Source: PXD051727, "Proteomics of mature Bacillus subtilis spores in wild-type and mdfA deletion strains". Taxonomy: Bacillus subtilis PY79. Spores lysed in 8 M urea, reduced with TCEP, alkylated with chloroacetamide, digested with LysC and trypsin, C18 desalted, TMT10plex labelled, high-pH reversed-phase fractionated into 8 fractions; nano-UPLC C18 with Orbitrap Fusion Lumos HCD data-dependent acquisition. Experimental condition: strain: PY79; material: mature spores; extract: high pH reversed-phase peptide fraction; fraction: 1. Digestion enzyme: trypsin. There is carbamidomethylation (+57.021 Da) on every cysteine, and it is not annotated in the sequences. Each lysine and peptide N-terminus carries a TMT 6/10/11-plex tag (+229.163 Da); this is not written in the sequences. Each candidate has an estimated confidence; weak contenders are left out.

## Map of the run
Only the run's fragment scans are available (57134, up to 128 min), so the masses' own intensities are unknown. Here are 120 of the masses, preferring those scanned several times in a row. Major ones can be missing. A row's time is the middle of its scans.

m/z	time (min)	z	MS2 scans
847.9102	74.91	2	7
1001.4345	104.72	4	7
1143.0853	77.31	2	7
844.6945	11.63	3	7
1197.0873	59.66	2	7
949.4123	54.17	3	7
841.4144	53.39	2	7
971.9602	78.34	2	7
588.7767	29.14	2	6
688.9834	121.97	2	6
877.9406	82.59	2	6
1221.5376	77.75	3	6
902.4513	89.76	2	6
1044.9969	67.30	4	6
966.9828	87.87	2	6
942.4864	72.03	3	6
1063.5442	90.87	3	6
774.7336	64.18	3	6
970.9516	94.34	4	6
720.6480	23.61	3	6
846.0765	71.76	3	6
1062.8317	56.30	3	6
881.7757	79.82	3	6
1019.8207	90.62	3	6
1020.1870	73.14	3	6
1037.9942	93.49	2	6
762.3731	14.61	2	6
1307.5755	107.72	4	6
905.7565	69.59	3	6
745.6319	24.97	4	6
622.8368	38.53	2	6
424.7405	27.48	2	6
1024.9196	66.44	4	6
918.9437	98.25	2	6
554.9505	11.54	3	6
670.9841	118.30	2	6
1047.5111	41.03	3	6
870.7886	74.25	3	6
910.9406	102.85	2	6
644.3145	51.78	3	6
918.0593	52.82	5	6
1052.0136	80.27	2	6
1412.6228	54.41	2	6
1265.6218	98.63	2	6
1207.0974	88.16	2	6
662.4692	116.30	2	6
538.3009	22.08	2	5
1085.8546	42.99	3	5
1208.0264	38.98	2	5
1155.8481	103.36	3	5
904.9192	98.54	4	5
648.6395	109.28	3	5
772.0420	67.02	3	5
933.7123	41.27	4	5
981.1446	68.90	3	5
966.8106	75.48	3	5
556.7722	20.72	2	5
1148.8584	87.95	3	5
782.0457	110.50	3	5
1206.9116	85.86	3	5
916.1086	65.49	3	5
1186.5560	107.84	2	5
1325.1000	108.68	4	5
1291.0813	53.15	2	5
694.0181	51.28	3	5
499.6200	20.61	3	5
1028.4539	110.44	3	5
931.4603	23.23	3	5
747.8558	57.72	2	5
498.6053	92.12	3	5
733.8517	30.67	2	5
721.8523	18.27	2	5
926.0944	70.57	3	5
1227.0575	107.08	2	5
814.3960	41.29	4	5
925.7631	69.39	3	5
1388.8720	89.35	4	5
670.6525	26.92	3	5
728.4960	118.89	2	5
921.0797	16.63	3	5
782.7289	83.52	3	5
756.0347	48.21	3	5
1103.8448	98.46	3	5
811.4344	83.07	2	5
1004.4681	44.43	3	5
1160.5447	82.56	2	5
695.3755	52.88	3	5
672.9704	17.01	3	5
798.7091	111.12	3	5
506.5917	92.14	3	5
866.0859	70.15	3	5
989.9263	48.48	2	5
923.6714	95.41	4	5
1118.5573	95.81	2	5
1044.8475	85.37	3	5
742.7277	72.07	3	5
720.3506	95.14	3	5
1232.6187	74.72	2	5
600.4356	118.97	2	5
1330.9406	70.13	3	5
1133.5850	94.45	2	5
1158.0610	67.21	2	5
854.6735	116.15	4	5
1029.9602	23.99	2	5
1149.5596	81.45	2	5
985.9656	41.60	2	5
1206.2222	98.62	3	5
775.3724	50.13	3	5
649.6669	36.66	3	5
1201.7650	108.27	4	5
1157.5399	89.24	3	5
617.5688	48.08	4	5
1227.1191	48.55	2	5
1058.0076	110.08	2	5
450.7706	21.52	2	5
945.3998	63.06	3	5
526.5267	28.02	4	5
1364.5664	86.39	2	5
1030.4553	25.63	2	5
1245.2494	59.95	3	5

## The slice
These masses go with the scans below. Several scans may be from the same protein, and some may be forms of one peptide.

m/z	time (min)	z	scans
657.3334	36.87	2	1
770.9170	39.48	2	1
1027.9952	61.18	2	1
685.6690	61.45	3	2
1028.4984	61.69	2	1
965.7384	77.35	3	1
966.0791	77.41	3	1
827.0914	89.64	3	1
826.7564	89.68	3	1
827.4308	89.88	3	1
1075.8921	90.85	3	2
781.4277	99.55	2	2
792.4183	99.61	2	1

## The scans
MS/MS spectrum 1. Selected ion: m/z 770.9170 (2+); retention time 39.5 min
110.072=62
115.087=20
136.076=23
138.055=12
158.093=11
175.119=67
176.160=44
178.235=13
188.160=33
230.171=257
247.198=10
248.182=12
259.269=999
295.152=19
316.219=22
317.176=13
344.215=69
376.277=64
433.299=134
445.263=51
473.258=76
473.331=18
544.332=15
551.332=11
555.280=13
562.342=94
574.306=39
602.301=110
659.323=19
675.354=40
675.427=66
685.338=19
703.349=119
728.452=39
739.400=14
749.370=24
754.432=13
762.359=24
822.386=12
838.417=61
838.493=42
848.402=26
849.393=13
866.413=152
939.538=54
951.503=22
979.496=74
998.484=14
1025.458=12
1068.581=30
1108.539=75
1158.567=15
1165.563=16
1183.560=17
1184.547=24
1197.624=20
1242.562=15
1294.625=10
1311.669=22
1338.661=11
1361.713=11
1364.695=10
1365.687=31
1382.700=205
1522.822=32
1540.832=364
Peak assignments: y1 +K at 376.277, y2 +G at 433.299, y3 +E at 562.342, y4 +I at 675.427, y5 +Y at 838.493, y6 +T at 939.538, y7 +E at 1068.581, y8 +E at 1197.624, b1 +N at 344.215, b2 +E at 473.258, b3 +E at 602.301, b4 +T at 703.349, b5 +Y at 866.413, b6 +I at 979.496, b7 +E at 1108.539, b8 +G at 1165.563, y3-H2O at 544.332, b4-H2O at 685.338, b5-H2O at 848.402, b5-NH3 at 849.393, a1 at 316.219, a2 at 445.263, a3 at 574.306, a4 at 675.354, a5 at 838.417, a6 at 951.503, p at 1540.832, imm(Y) at 136.076, tag ion at 230.171
Putative peptide: NEETYIEGK
Assignment confidence: almost certain
Not ruled out: nothing close

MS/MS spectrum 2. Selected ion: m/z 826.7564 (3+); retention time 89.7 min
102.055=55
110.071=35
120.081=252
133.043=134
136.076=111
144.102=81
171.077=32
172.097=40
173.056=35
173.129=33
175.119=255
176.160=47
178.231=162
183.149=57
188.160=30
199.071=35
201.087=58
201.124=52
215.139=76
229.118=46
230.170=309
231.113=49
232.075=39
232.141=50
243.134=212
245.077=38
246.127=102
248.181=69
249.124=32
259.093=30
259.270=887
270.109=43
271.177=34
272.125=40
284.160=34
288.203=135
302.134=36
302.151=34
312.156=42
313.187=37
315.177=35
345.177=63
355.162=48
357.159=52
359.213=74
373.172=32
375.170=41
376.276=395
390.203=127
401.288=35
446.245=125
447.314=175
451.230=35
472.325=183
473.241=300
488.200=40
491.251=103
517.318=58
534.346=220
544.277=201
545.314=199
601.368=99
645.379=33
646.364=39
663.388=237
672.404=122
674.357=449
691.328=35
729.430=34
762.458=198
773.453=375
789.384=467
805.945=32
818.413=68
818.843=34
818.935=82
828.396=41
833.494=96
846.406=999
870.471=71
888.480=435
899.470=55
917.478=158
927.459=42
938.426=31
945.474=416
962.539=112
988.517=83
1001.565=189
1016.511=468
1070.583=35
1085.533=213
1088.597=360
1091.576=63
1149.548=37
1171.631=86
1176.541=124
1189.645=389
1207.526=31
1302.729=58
Peak assignments: y1 +R at 175.119, y2 +L at 288.203, y3 +I at 401.288, y4 +A at 472.325, y5 +E at 601.368, y6 +A at 672.404, y7 +T at 773.453, y8 +D at 888.480, y9 +L at 1001.565, y10 +S at 1088.597, y11 +T at 1189.645, y12 +L at 1302.729, b1 +E at 359.213, b2 +S at 446.245, b3 +V at 545.314, b4 +E at 674.357, b5 +N(+0.98) at 789.384, b6 +G at 846.406, b7 +V at 945.474, b8 +A at 1016.511, b9 +C at 1176.541, y2-NH3 at 271.177, y8-H2O at 870.471, y10-H2O at 1070.583, y11-H2O at 1171.631, b6-H2O at 828.396, b7-H2O at 927.459, a3 at 517.318, a4 at 646.364, a6 at 818.413, a7 at 917.478, a8 at 988.517, int N(+0.98)G at 173.056, int SL-CO at 173.129, int AE at 201.087, int SL at 201.124, int LT at 215.139, int VE at 229.118, int AC at 232.075, int EN(+0.98) at 245.077, int N(+0.98)GV at 272.125, int TAE at 302.134, int CLT-H2O at 357.159, int TAEA at 373.172, int CLT at 375.170, imm(E) at 102.055, imm(C(cam)) at 133.043, tag ion at 230.170
Putative peptide: ESVEN(+0.98)GVACLTSLDTAEAILR
Assignment confidence: almost certain
Not ruled out: nothing close

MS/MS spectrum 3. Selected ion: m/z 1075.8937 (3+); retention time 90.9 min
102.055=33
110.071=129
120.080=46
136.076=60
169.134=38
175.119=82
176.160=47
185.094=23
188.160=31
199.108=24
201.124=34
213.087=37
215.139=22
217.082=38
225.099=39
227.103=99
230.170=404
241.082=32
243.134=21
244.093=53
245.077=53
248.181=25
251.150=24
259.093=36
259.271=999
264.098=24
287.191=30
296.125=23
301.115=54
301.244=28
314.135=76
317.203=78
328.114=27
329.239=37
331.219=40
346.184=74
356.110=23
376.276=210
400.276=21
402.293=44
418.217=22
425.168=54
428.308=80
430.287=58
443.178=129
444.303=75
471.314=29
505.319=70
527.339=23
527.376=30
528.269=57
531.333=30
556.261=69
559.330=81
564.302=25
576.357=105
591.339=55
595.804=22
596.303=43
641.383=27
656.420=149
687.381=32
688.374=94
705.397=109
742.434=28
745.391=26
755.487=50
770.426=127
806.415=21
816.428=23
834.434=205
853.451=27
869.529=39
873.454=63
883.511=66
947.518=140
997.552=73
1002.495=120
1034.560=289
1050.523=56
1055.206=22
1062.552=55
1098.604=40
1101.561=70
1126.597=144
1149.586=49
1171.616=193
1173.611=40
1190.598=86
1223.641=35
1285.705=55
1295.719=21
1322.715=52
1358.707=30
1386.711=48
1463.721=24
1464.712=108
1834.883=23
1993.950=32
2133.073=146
Peak assignments: y1 +K at 376.276, y2 +E at 505.319, y3 +A at 576.357, y4 +E at 705.397, y7 +SLE at 1034.560, y8 +H at 1171.616, b1 +T at 331.219, b2 +L at 444.303, b3 +M(+15.99) at 591.339, b8 at 1190.598, b10 +PV at 1386.711, y3-NH3 at 559.330, y4-NH3 at 688.374, b3-CH4SO at 527.339, b4-CH4SO at 641.383, b5-CH4SO at 770.426, b6-CH4SO at 883.511, b7-CH4SO at 997.552, b8-CH4SO at 1126.597, b10-CH4SO at 1322.715, int PES-H2O at 296.125, int PES at 314.135, int PESE at 443.178, int PESEI at 556.261, imm(E) at 102.055, imm(H) at 110.071, tag ion at 230.170
Putative peptide: TLM(+15.99)NELNEPVPESEIIHSLEEAEK
Assignment confidence: almost certain
Not ruled out: nothing close

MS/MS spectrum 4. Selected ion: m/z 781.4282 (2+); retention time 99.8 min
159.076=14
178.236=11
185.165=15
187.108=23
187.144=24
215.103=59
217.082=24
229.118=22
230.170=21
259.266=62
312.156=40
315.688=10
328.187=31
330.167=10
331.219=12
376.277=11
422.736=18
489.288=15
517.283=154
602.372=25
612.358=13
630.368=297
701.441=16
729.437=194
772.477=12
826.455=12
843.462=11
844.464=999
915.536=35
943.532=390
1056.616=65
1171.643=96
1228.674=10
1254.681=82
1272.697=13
Peak assignments: b1 +T at 331.219, b3 +GE at 517.283, b4 +I at 630.368, b5 +V at 729.437, b6 +D at 844.464, b7 +V at 943.532, b8 +I at 1056.616, b9 +D at 1171.643, b10 +T at 1272.697, y2-H2O at 159.076, b4-H2O at 612.358, b6-H2O at 826.455, b10-H2O at 1254.681, a3 at 489.288, a4 at 602.372, a5 at 701.441, a7 at 915.536, int VD-CO at 187.108, int VD at 215.103, int DT at 217.082, int ID at 229.118, int IDT-H2O at 312.156, int IVD at 328.187, int IDT at 330.167, tag ion at 230.170
Putative peptide: TGEIVDVIDTIAS
Assignment confidence: almost certain
Not ruled out: nothing close

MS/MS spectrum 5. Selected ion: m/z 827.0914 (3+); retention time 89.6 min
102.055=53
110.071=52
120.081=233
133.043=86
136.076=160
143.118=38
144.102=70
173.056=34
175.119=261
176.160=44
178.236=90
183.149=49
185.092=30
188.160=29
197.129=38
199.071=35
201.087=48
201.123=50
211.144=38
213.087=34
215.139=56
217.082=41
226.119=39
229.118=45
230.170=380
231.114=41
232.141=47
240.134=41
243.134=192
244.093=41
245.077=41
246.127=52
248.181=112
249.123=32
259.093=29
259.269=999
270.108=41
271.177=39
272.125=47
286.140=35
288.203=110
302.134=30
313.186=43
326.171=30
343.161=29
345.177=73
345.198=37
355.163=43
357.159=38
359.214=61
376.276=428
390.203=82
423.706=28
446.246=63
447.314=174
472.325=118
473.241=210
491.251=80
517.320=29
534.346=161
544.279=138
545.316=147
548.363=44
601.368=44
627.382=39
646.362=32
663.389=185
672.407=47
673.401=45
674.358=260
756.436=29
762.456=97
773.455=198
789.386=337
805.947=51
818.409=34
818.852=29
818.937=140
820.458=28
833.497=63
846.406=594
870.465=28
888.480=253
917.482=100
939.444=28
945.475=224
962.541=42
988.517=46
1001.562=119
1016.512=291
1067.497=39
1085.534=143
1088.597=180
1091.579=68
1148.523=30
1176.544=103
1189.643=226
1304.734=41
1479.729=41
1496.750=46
Peak assignments: y1 +R at 175.119, y2 +L at 288.203, y4 +AI at 472.325, y5 +E at 601.368, y6 +A at 672.407, y7 +T at 773.455, y8 +D at 888.480, y9 +L at 1001.562, y10 +S at 1088.597, y11 +T at 1189.643, b1 +E at 359.214, b2 +S at 446.246, b3 +V at 545.316, b4 +E at 674.358, b5 +N(+0.98) at 789.386, b6 +G at 846.406, b7 +V at 945.475, b8 +A at 1016.512, b9 +C at 1176.544, y2-NH3 at 271.177, y8-H2O at 870.465, a3 at 517.320, a4 at 646.362, a6 at 818.409, a7 at 917.482, a8 at 988.517, int N(+0.98)GV at 272.125, int TAE at 302.134, int N(+0.98)GVA at 343.161, imm(E) at 102.055, imm(C(cam)) at 133.043, tag ion at 230.170
Putative peptide: ESVEN(+0.98)GVACLTSLDTAEAILR isolated at M+1
Assignment confidence: highly likely
Not ruled out: nothing close

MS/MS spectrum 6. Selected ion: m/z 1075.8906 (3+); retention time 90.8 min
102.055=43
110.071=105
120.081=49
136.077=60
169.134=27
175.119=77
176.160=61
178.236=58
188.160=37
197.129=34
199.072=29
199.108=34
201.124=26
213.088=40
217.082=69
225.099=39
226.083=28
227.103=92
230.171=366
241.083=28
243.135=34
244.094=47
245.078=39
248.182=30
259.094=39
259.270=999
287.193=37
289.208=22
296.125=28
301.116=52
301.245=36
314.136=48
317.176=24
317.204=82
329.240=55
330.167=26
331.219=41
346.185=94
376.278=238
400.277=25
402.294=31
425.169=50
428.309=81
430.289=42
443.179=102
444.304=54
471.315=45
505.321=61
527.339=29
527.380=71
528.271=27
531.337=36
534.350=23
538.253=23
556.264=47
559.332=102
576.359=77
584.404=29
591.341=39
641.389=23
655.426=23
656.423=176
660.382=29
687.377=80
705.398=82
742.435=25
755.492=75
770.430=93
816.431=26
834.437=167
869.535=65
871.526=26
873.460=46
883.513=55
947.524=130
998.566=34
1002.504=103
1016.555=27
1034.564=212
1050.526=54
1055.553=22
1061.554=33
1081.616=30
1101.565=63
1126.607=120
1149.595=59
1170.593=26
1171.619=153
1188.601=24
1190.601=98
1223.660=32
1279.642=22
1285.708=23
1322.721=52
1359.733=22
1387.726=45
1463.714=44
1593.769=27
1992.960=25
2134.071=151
The same precursor as scan 3 and at about the same time. Recurring here: scan 3's b3, b8, y1, y2, y3, y4, y7 and y8.
Peak assignments: y1 +K at 376.278, y2 +E at 505.321, y3 +A at 576.359, y4 +E at 705.398, y7 +SLE at 1034.564, y8 +H at 1171.619, b1 +T at 331.219, b2 +L at 444.304, b3 +M(+15.99) at 591.341, b7 at 1061.554, b8 +E at 1190.601, y3-NH3 at 559.332, y5-H2O at 816.431, y7-H2O at 1016.555, b3-CH4SO at 527.339, b4-CH4SO at 641.389, b4-H2O at 687.377, b5-CH4SO at 770.430, b6-CH4SO at 883.513, b8-CH4SO at 1126.607, b9-CH4SO at 1223.660, b10-CH4SO at 1322.721, int PES-H2O at 296.125, int PES at 314.136, int SEI at 330.167, int PESE at 443.179, int PESEI at 556.264, imm(E) at 102.055, imm(H) at 110.071, tag ion at 230.171
Putative peptide: TLM(+15.99)NELNEPVPESEIIHSLEEAEK
Assignment confidence: almost certain
Not ruled out: nothing close

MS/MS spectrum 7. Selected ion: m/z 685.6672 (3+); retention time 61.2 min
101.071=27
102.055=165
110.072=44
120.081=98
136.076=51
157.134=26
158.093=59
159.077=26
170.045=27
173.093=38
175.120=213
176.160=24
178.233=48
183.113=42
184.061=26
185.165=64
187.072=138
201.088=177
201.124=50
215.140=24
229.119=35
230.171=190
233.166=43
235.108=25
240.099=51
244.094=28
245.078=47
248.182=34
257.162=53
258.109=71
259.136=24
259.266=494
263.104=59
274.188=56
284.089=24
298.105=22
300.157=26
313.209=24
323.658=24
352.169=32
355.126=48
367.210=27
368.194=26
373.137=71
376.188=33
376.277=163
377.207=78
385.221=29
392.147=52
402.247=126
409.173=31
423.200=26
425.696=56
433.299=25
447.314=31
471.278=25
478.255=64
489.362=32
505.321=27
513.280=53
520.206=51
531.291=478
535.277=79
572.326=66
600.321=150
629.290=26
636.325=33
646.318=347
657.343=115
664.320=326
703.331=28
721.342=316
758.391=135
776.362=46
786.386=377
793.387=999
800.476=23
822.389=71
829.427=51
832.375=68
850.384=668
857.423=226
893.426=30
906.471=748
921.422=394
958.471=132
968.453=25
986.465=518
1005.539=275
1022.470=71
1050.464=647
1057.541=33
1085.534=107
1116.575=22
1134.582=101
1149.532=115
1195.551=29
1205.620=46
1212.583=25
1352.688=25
Peak assignments: y1 +R at 175.120, y2 +V at 274.188, y3 +Q at 402.247, y4 +E at 531.291, y5 +D at 646.318, y6 +F at 793.387, y7 +I at 906.471, y8 +V at 1005.539, y9 +E at 1134.582, y10 +A at 1205.620, b1 +M(+15.99) at 377.207, b2 +T at 478.255, b3 +G at 535.277, b4 +E at 664.320, b5 +G at 721.342, b6 +E at 850.384, b7 +A at 921.422, b8 +E at 1050.464, b9 +V at 1149.532, y1-NH3 at 158.093, y2-NH3 at 257.162, y3-NH3 at 385.221, y4-H2O at 513.280, y5-NH3 at 629.290, y6-NH3 at 776.362, y9-H2O at 1116.575, b3-CH4SO at 471.278, b4-CH4SO at 600.321, b5-CH4SO at 657.343, b5-H2O at 703.331, b6-CH4SO at 786.386, b6-H2O at 832.375, b7-CH4SO at 857.423, b8-CH4SO at 986.465, b9-CH4SO at 1085.534, a4 at 636.325, a6 at 822.389, a7 at 893.426, a8 at 1022.470, int TG at 159.077, int EA-CO at 173.093, int GE at 187.072, int EA at 201.088, int EV-CO at 201.124, int EV at 229.119, int FD-CO at 235.108, int EQ-H2O at 240.099, int GEG at 244.094, int DE at 245.078, int EQ at 258.109, int FD at 263.104, int AEV at 300.157, int DEQ-H2O at 355.126, int DEQ at 373.137, int IFD at 376.188, int FDE at 392.147, int FDEQ at 520.206, imm(Q) at 101.071, imm(E) at 102.055, imm(F) at 120.081, tag ion at 230.171
Putative peptide: M(+15.99)TGEGEAEVIFDEQVR
Assignment confidence: almost certain
Not ruled out: nothing close

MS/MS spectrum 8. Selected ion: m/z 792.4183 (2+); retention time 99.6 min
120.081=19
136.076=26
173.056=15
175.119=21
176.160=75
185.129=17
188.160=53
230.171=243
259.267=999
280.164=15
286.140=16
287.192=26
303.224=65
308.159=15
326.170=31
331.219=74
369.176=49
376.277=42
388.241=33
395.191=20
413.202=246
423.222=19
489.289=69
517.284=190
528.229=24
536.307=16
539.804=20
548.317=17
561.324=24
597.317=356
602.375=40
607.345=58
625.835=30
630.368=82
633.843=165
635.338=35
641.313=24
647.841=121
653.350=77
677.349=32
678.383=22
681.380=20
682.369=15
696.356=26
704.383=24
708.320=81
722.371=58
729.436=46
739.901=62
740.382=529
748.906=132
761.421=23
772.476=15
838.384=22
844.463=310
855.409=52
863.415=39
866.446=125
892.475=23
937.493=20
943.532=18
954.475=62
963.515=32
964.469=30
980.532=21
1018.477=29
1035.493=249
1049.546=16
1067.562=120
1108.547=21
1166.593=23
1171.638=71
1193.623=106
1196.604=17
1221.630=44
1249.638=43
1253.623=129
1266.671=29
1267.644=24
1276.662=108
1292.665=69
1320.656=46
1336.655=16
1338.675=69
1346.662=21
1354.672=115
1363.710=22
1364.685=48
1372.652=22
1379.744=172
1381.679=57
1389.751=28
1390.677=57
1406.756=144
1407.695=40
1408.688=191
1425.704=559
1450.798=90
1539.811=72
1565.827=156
Relative to scan 4, the neutral mass is about 21.98 Da heavier. The peaks in common include that scan's b1, b3, b4, b5, b6 and b7. Shifted by that mass: that scan's b9 to 1193.623.
Peak assignments: y5 at 528.229, y6 +I at 641.313, y7 +V at 740.382, y8 +D at 855.409, y9 +V at 954.475, y10 +I at 1067.562, y11 +E at 1196.604, y12 +G at 1253.623, b1 +T at 331.219, b2 +G at 388.241, b3 +E at 517.284, b4 +I at 630.368, b5 +V at 729.436, b6 +D at 844.463, b7 +V at 943.532, b9 +ID(+21.98) at 1193.623, y7-H2O at 722.371, y10-H2O at 1049.546, b10-H2O at 1276.662, b11-H2O at 1389.751, a1 at 303.224, a3 at 489.289, a4 at 602.375, tag ion at 230.171
Putative peptide: TGEIVDVIDTIAS and a sodium ion in place of a proton (+21.982 Da), position not fixed by the fragments
Assignment confidence: highly likely
Not ruled out: nothing close

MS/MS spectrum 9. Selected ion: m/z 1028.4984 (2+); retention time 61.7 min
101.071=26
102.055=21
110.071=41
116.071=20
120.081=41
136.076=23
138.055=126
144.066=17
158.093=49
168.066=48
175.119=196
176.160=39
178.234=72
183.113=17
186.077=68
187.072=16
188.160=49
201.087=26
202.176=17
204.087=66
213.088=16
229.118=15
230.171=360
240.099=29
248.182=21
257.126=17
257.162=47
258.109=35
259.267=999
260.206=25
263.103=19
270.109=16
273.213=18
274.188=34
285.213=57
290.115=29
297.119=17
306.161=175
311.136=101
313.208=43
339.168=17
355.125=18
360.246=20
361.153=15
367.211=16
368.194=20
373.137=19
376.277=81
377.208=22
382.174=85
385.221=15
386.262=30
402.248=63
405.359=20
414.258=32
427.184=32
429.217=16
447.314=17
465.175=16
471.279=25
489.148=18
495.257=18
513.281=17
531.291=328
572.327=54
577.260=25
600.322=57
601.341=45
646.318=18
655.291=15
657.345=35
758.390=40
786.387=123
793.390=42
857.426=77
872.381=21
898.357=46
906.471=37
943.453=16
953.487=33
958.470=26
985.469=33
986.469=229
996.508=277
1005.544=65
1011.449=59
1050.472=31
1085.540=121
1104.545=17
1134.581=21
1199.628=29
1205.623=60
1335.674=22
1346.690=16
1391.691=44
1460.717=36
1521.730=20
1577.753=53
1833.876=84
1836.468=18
Peak assignments: y1 +R at 175.119, y2 +V at 274.188, y3 +Q at 402.248, y4 +E at 531.291, y5 +D at 646.318, y6 +F at 793.390, y7 +I at 906.471, y8 +V at 1005.544, y9 +E at 1134.581, y10 +A at 1205.623, y12 +GE at 1391.691, y14 +GE at 1577.753, b1 +M(+15.99) at 377.208, b8 at 1050.472, y1-NH3 at 158.093, y2-NH3 at 257.162, y3-NH3 at 385.221, y4-H2O at 513.281, b2-CH4SO at 414.258, b3-CH4SO at 471.279, b4-CH4SO at 600.322, b5-CH4SO at 657.345, b6-CH4SO at 786.387, b7-CH4SO at 857.426, b8-CH4SO at 986.469, b9-CH4SO at 1085.540, b12-CH4SO at 1460.717, imm(Q) at 101.071, imm(E) at 102.055, imm(F) at 120.081, tag ion at 230.171
Putative peptide: M(+15.99)TGEGEAEVIFDEQVR isolated at M+1
Assignment confidence: almost certain
Not ruled out: nothing close

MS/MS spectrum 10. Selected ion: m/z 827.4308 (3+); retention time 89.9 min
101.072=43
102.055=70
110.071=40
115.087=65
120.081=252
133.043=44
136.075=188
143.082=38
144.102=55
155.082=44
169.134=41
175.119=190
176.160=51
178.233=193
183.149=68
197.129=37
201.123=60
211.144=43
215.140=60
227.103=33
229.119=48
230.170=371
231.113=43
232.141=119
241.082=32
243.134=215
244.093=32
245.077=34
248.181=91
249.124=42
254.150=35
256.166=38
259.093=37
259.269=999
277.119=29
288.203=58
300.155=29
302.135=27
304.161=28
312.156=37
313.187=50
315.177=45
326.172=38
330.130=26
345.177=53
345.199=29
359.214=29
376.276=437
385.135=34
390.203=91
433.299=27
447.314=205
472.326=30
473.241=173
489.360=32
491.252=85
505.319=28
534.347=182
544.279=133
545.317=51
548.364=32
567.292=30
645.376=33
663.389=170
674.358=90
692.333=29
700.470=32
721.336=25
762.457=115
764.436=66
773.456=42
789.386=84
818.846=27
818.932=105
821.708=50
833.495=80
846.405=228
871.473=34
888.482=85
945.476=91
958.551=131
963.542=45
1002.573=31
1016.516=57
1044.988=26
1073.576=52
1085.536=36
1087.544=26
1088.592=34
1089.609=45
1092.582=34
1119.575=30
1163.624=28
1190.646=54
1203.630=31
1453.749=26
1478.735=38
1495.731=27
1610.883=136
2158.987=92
Peak assignments: y1 +R at 175.119, y2 +L at 288.203, y4 +AI at 472.326, y7 +TAE at 773.456, y8 +D at 888.482, y10 +SL at 1088.592, b1 +E at 359.214, b3 +SV at 545.317, b4 +E at 674.358, b5 +N(+0.98) at 789.386, b6 +G at 846.405, b7 +V at 945.476, b8 +A at 1016.516, imm(E) at 102.055, imm(C(cam)) at 133.043, tag ion at 230.170
Putative peptide: ESVEN(+0.98)GVACLTSLDTAEAILR isolated at M+2
Assignment confidence: more likely than not
Not ruled out: nothing close

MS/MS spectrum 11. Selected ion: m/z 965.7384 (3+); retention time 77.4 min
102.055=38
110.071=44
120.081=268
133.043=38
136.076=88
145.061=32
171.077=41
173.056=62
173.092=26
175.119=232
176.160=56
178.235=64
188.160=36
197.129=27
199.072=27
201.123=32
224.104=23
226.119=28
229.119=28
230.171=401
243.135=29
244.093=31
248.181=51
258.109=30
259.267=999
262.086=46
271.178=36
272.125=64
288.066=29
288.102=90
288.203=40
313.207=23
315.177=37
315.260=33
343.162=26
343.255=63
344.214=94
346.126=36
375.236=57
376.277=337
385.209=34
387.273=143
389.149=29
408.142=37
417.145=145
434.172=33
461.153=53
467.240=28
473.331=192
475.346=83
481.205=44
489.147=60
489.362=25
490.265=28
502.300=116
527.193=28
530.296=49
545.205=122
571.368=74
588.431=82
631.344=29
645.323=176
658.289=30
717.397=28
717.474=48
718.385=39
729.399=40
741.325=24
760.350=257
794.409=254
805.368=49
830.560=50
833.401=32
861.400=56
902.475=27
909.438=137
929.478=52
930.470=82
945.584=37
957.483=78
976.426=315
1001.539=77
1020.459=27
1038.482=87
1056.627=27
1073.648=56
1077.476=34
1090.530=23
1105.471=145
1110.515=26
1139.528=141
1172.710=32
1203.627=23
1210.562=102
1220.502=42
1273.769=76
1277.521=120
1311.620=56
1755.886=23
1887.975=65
Peak assignments: y1 +R at 175.119, y2 +I at 288.203, y3 +V at 387.273, y4 +D at 502.300, y5 +E at 631.344, y6 +Y at 794.409, y7 +D at 909.438, y8 +E at 1038.482, y9 +T at 1139.528, y10 +A at 1210.562, y11 +T at 1311.620, b1 +N at 344.214, b2 +W at 530.296, b3 +D at 645.323, b4 +D at 760.350, b5 +T at 861.400, b6 +D at 976.426, b7 +E at 1105.471, b8 +N(+0.98) at 1220.502, b9 +G at 1277.521, y2-NH3 at 271.178, y8-H2O at 1020.459, a5 at 833.401, a7 at 1077.476, int TDE at 346.126, int EDY at 408.142, int WDD at 417.145, int CTAT at 434.172, int DTDE at 461.153, imm(E) at 102.055, imm(F) at 120.081, imm(C(cam)) at 133.043, imm(Y) at 136.076, tag ion at 230.171
Putative peptide: NWDDTDEN(+0.98)GFCTATEDYEDVIR
Assignment confidence: highly likely
Not ruled out: nothing close

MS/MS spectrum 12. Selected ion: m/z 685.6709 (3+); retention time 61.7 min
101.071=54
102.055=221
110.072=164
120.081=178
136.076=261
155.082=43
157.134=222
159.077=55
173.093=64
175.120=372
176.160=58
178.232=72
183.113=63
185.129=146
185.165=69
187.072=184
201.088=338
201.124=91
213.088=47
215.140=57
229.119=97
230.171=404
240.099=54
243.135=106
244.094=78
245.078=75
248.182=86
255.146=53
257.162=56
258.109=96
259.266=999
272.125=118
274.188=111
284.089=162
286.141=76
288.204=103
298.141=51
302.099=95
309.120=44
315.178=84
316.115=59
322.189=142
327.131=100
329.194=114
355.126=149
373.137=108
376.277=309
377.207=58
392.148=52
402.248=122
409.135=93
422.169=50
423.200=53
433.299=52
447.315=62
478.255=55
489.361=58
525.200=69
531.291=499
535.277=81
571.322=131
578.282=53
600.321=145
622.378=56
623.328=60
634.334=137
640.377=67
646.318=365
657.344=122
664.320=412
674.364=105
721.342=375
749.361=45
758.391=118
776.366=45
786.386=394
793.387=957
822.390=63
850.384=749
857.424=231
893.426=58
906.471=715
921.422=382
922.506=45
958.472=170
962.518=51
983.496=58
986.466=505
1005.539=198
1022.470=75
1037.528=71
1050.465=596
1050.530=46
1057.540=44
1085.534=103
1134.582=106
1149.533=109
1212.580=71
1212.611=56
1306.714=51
The same precursor as scan 7. Recurring here: scan 7's y2, y3, y4, y5, y6, y7, y8 and y9.
Peak assignments: y1 +R at 175.120, y2 +V at 274.188, y3 +Q at 402.248, y4 +E at 531.291, y5 +D at 646.318, y6 +F at 793.387, y7 +I at 906.471, y8 +V at 1005.539, y9 +E at 1134.582, b1 +M(+15.99) at 377.207, b2 +T at 478.255, b3 +G at 535.277, b4 +E at 664.320, b5 +G at 721.342, b6 +E at 850.384, b7 +A at 921.422, b8 +E at 1050.465, b9 +V at 1149.533, y2-NH3 at 257.162, y6-NH3 at 776.366, b4-CH4SO at 600.321, b5-CH4SO at 657.344, b6-CH4SO at 786.386, b7-CH4SO at 857.424, b8-CH4SO at 986.466, b9-CH4SO at 1085.534, a6 at 822.390, a7 at 893.426, a8 at 1022.470, int TG at 159.077, int EA-CO at 173.093, int GE at 187.072, int EA at 201.088, int EV-CO at 201.124, int EV at 229.119, int EQ-H2O at 240.099, int GEG at 244.094, int DE at 245.078, int EQ at 258.109, int EGE at 316.115, int DEQ-H2O at 355.126, int DEQ at 373.137, int FDE at 392.148, imm(Q) at 101.071, imm(E) at 102.055, imm(F) at 120.081, tag ion at 230.171
Putative peptide: M(+15.99)TGEGEAEVIFDEQVR
Assignment confidence: almost certain
Not ruled out: nothing close

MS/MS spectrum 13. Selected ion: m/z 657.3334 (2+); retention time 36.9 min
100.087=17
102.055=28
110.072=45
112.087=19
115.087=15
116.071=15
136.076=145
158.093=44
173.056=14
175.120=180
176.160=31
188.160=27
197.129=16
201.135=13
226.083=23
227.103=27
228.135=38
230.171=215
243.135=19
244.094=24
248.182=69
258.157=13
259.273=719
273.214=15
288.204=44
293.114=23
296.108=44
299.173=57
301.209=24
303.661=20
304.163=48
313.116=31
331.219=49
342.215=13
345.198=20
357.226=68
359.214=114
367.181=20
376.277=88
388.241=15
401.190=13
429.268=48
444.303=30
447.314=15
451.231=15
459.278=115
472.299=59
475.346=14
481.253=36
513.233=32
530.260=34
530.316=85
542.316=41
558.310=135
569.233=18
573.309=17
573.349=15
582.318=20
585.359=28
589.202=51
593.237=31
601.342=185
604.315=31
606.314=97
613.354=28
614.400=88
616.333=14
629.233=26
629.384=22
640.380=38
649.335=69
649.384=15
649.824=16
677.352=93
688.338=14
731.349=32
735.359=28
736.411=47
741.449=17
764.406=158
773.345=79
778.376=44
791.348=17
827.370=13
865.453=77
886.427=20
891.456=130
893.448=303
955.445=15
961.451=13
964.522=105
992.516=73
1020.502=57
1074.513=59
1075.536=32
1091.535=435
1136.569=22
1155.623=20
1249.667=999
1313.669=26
Peak assignments: y1 +R at 175.120, b1 +E at 359.214, b2 +I at 472.299, b3 +E at 601.342, b4 +Y at 764.406, b5 +E at 893.448, b6 +V at 992.516, y1-NH3 at 158.093, y2-CH4SO at 258.157, y3-CH4SO at 357.226, y5-CH4SO at 649.335, y6-CH4SO at 778.376, y7-CH4SO at 891.456, a1 at 331.219, a2 at 444.303, a3 at 573.349, a4 at 736.411, a5 at 865.453, a6 at 964.522, p at 1313.669, imm(E) at 102.055, imm(R-NH3) at 112.087, imm(Y) at 136.076, tag ion at 230.171
Putative peptide: EIEYEVM(+15.99)R
Assignment confidence: almost certain
Not ruled out: nothing close

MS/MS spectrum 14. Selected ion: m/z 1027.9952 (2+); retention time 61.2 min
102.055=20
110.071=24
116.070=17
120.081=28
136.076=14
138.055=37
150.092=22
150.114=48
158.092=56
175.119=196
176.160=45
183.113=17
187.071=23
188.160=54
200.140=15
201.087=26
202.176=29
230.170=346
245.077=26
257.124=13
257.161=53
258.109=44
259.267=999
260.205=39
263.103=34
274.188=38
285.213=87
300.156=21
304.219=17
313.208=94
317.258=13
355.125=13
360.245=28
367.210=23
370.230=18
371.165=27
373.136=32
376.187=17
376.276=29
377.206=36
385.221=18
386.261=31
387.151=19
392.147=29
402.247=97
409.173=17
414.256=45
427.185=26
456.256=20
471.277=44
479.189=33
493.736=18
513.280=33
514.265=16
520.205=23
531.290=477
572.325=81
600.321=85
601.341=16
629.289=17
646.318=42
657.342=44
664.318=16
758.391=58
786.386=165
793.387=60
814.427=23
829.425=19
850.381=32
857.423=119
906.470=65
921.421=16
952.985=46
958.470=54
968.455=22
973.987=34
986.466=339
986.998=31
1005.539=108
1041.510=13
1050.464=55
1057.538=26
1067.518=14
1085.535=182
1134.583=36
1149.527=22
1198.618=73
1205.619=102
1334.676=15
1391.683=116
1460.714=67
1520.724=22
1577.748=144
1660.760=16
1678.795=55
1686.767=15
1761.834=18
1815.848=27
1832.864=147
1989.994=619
The same neutral mass as scan 7, in a different charge state and at about the same time. The peaks in common include that scan's y3, y4, y5, y6, y7, y8, y9 and y10.
Peak assignments: y1 +R at 175.119, y2 +V at 274.188, y3 +Q at 402.247, y4 +E at 531.290, y5 +D at 646.318, y6 +F at 793.387, y7 +I at 906.470, y8 +V at 1005.539, y9 +E at 1134.583, y10 +A at 1205.619, y12 +GE at 1391.683, y13 +E at 1520.724, y14 +G at 1577.748, y15 +T at 1678.795, b1 +M(+15.99) at 377.206, b4 +TGE at 664.318, b6 +GE at 850.381, b7 +A at 921.421, b8 +E at 1050.464, b9 +V at 1149.527, y1-NH3 at 158.092, y2-NH3 at 257.161, y3-NH3 at 385.221, y4-H2O at 513.280, y4-NH3 at 514.265, y5-NH3 at 629.289, b2-CH4SO at 414.256, b3-CH4SO at 471.277, b4-CH4SO at 600.321, b5-CH4SO at 657.342, b6-CH4SO at 786.386, b7-CH4SO at 857.423, b8-CH4SO at 986.466, b9-CH4SO at 1085.535, b10-CH4SO at 1198.618, b12-CH4SO at 1460.714, int GEA at 258.109, int AEV at 300.156, int DEQ-H2O at 355.125, int DEQ at 373.136, int IFD at 376.187, int EGEA at 387.151, int FDE at 392.147, int FDEQ at 520.205, imm(E) at 102.055, imm(F) at 120.081, tag ion at 230.170
Putative peptide: M(+15.99)TGEGEAEVIFDEQVR
Assignment confidence: almost certain
Not ruled out: nothing close

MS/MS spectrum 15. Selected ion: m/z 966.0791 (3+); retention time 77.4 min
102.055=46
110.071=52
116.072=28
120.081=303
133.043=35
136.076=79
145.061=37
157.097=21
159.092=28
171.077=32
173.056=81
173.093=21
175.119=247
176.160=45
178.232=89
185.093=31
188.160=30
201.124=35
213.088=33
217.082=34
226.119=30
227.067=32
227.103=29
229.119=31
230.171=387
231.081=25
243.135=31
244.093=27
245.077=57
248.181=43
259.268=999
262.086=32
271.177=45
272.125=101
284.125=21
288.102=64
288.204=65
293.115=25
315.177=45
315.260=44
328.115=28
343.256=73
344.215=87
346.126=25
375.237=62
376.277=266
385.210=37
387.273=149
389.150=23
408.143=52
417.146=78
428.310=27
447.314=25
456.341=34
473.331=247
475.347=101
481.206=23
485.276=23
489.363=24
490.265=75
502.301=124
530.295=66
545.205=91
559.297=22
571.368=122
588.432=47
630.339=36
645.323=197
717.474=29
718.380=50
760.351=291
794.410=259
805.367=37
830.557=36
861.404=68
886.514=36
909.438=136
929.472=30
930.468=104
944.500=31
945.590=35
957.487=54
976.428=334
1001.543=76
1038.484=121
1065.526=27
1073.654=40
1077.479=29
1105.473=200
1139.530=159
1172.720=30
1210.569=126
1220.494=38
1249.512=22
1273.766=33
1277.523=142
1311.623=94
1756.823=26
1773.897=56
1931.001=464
Peak assignments: y1 +R at 175.119, y2 +I at 288.204, y3 +V at 387.273, y4 +D at 502.301, y6 +YE at 794.410, y7 +D at 909.438, y8 +E at 1038.484, y9 +T at 1139.530, y10 +A at 1210.569, y11 +T at 1311.623, b1 +N at 344.215, b2 +W at 530.295, b3 +D at 645.323, b4 +D at 760.351, b5 +T at 861.404, b6 +D at 976.428, b7 +E at 1105.473, b8 +N(+0.98) at 1220.494, b9 +G at 1277.523, y2-NH3 at 271.177, y4-NH3 at 485.276, a7 at 1077.479, int TDE-H2O at 328.115, int TDE at 346.126, int EDY at 408.143, int WDD at 417.146, imm(E) at 102.055, imm(F) at 120.081, imm(C(cam)) at 133.043, imm(Y) at 136.076, imm(W) at 159.092, tag ion at 230.171
Putative peptide: NWDDTDEN(+0.98)GFCTATEDYEDVIR isolated at M+1
Assignment confidence: highly likely
Not ruled out: nothing close

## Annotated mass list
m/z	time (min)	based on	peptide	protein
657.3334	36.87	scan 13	EIEYEVM(+15.99)R	pyrAB (or a close relative)
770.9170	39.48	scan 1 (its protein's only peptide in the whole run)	NEETYIEGK	yncM (rests on one peptide)
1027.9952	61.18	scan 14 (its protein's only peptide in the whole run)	M(+15.99)TGEGEAEVIFDEQVR	mnmA (rests on one peptide)
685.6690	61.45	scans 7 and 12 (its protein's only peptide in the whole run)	M(+15.99)TGEGEAEVIFDEQVR	mnmA (rests on one peptide)
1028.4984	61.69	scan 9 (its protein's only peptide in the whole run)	M(+15.99)TGEGEAEVIFDEQVR isolated at M+1	mnmA (rests on one peptide)
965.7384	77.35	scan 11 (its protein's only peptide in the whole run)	NWDDTDEN(+0.98)GFCTATEDYEDVIR	mnmA (rests on one peptide)
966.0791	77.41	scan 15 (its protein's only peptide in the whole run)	NWDDTDEN(+0.98)GFCTATEDYEDVIR isolated at M+1	mnmA (rests on one peptide)
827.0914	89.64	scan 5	ESVEN(+0.98)GVACLTSLDTAEAILR isolated at M+1	pyrAB
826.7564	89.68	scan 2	ESVEN(+0.98)GVACLTSLDTAEAILR	pyrAB
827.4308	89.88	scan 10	ESVEN(+0.98)GVACLTSLDTAEAILR isolated at M+2 (uncertain)	pyrAB, if the peptide is right
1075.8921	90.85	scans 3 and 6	TLM(+15.99)NELNEPVPESEIIHSLEEAEK	pyrAB
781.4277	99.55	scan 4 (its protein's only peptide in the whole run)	TGEIVDVIDTIAS	ytzB (rests on one peptide)
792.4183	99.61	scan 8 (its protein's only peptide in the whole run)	TGEIVDVIDTIAS, carrying a sodium ion in place of a proton (+21.982 Da) at an undetermined site	ytzB (rests on one peptide)

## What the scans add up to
- Scans 2, 3, 5, 6 and 13: 3 peptides of Carbamoyl phosphate synthase pyrimidine-specific large chain (pyrAB, P25994). These scans cover residues 134-157, 215-222 and 1026-1046 of its 1071 residues. 1 of the peptides could also come from a close relative. Scan 10 may belong here too.
- Scans 7, 9, 11, 12, 14 and 15: 2 peptides of tRNA-specific 2-thiouridylase MnmA (mnmA, O35020). These scans cover residues 41-62 and 321-336 of its 371 residues.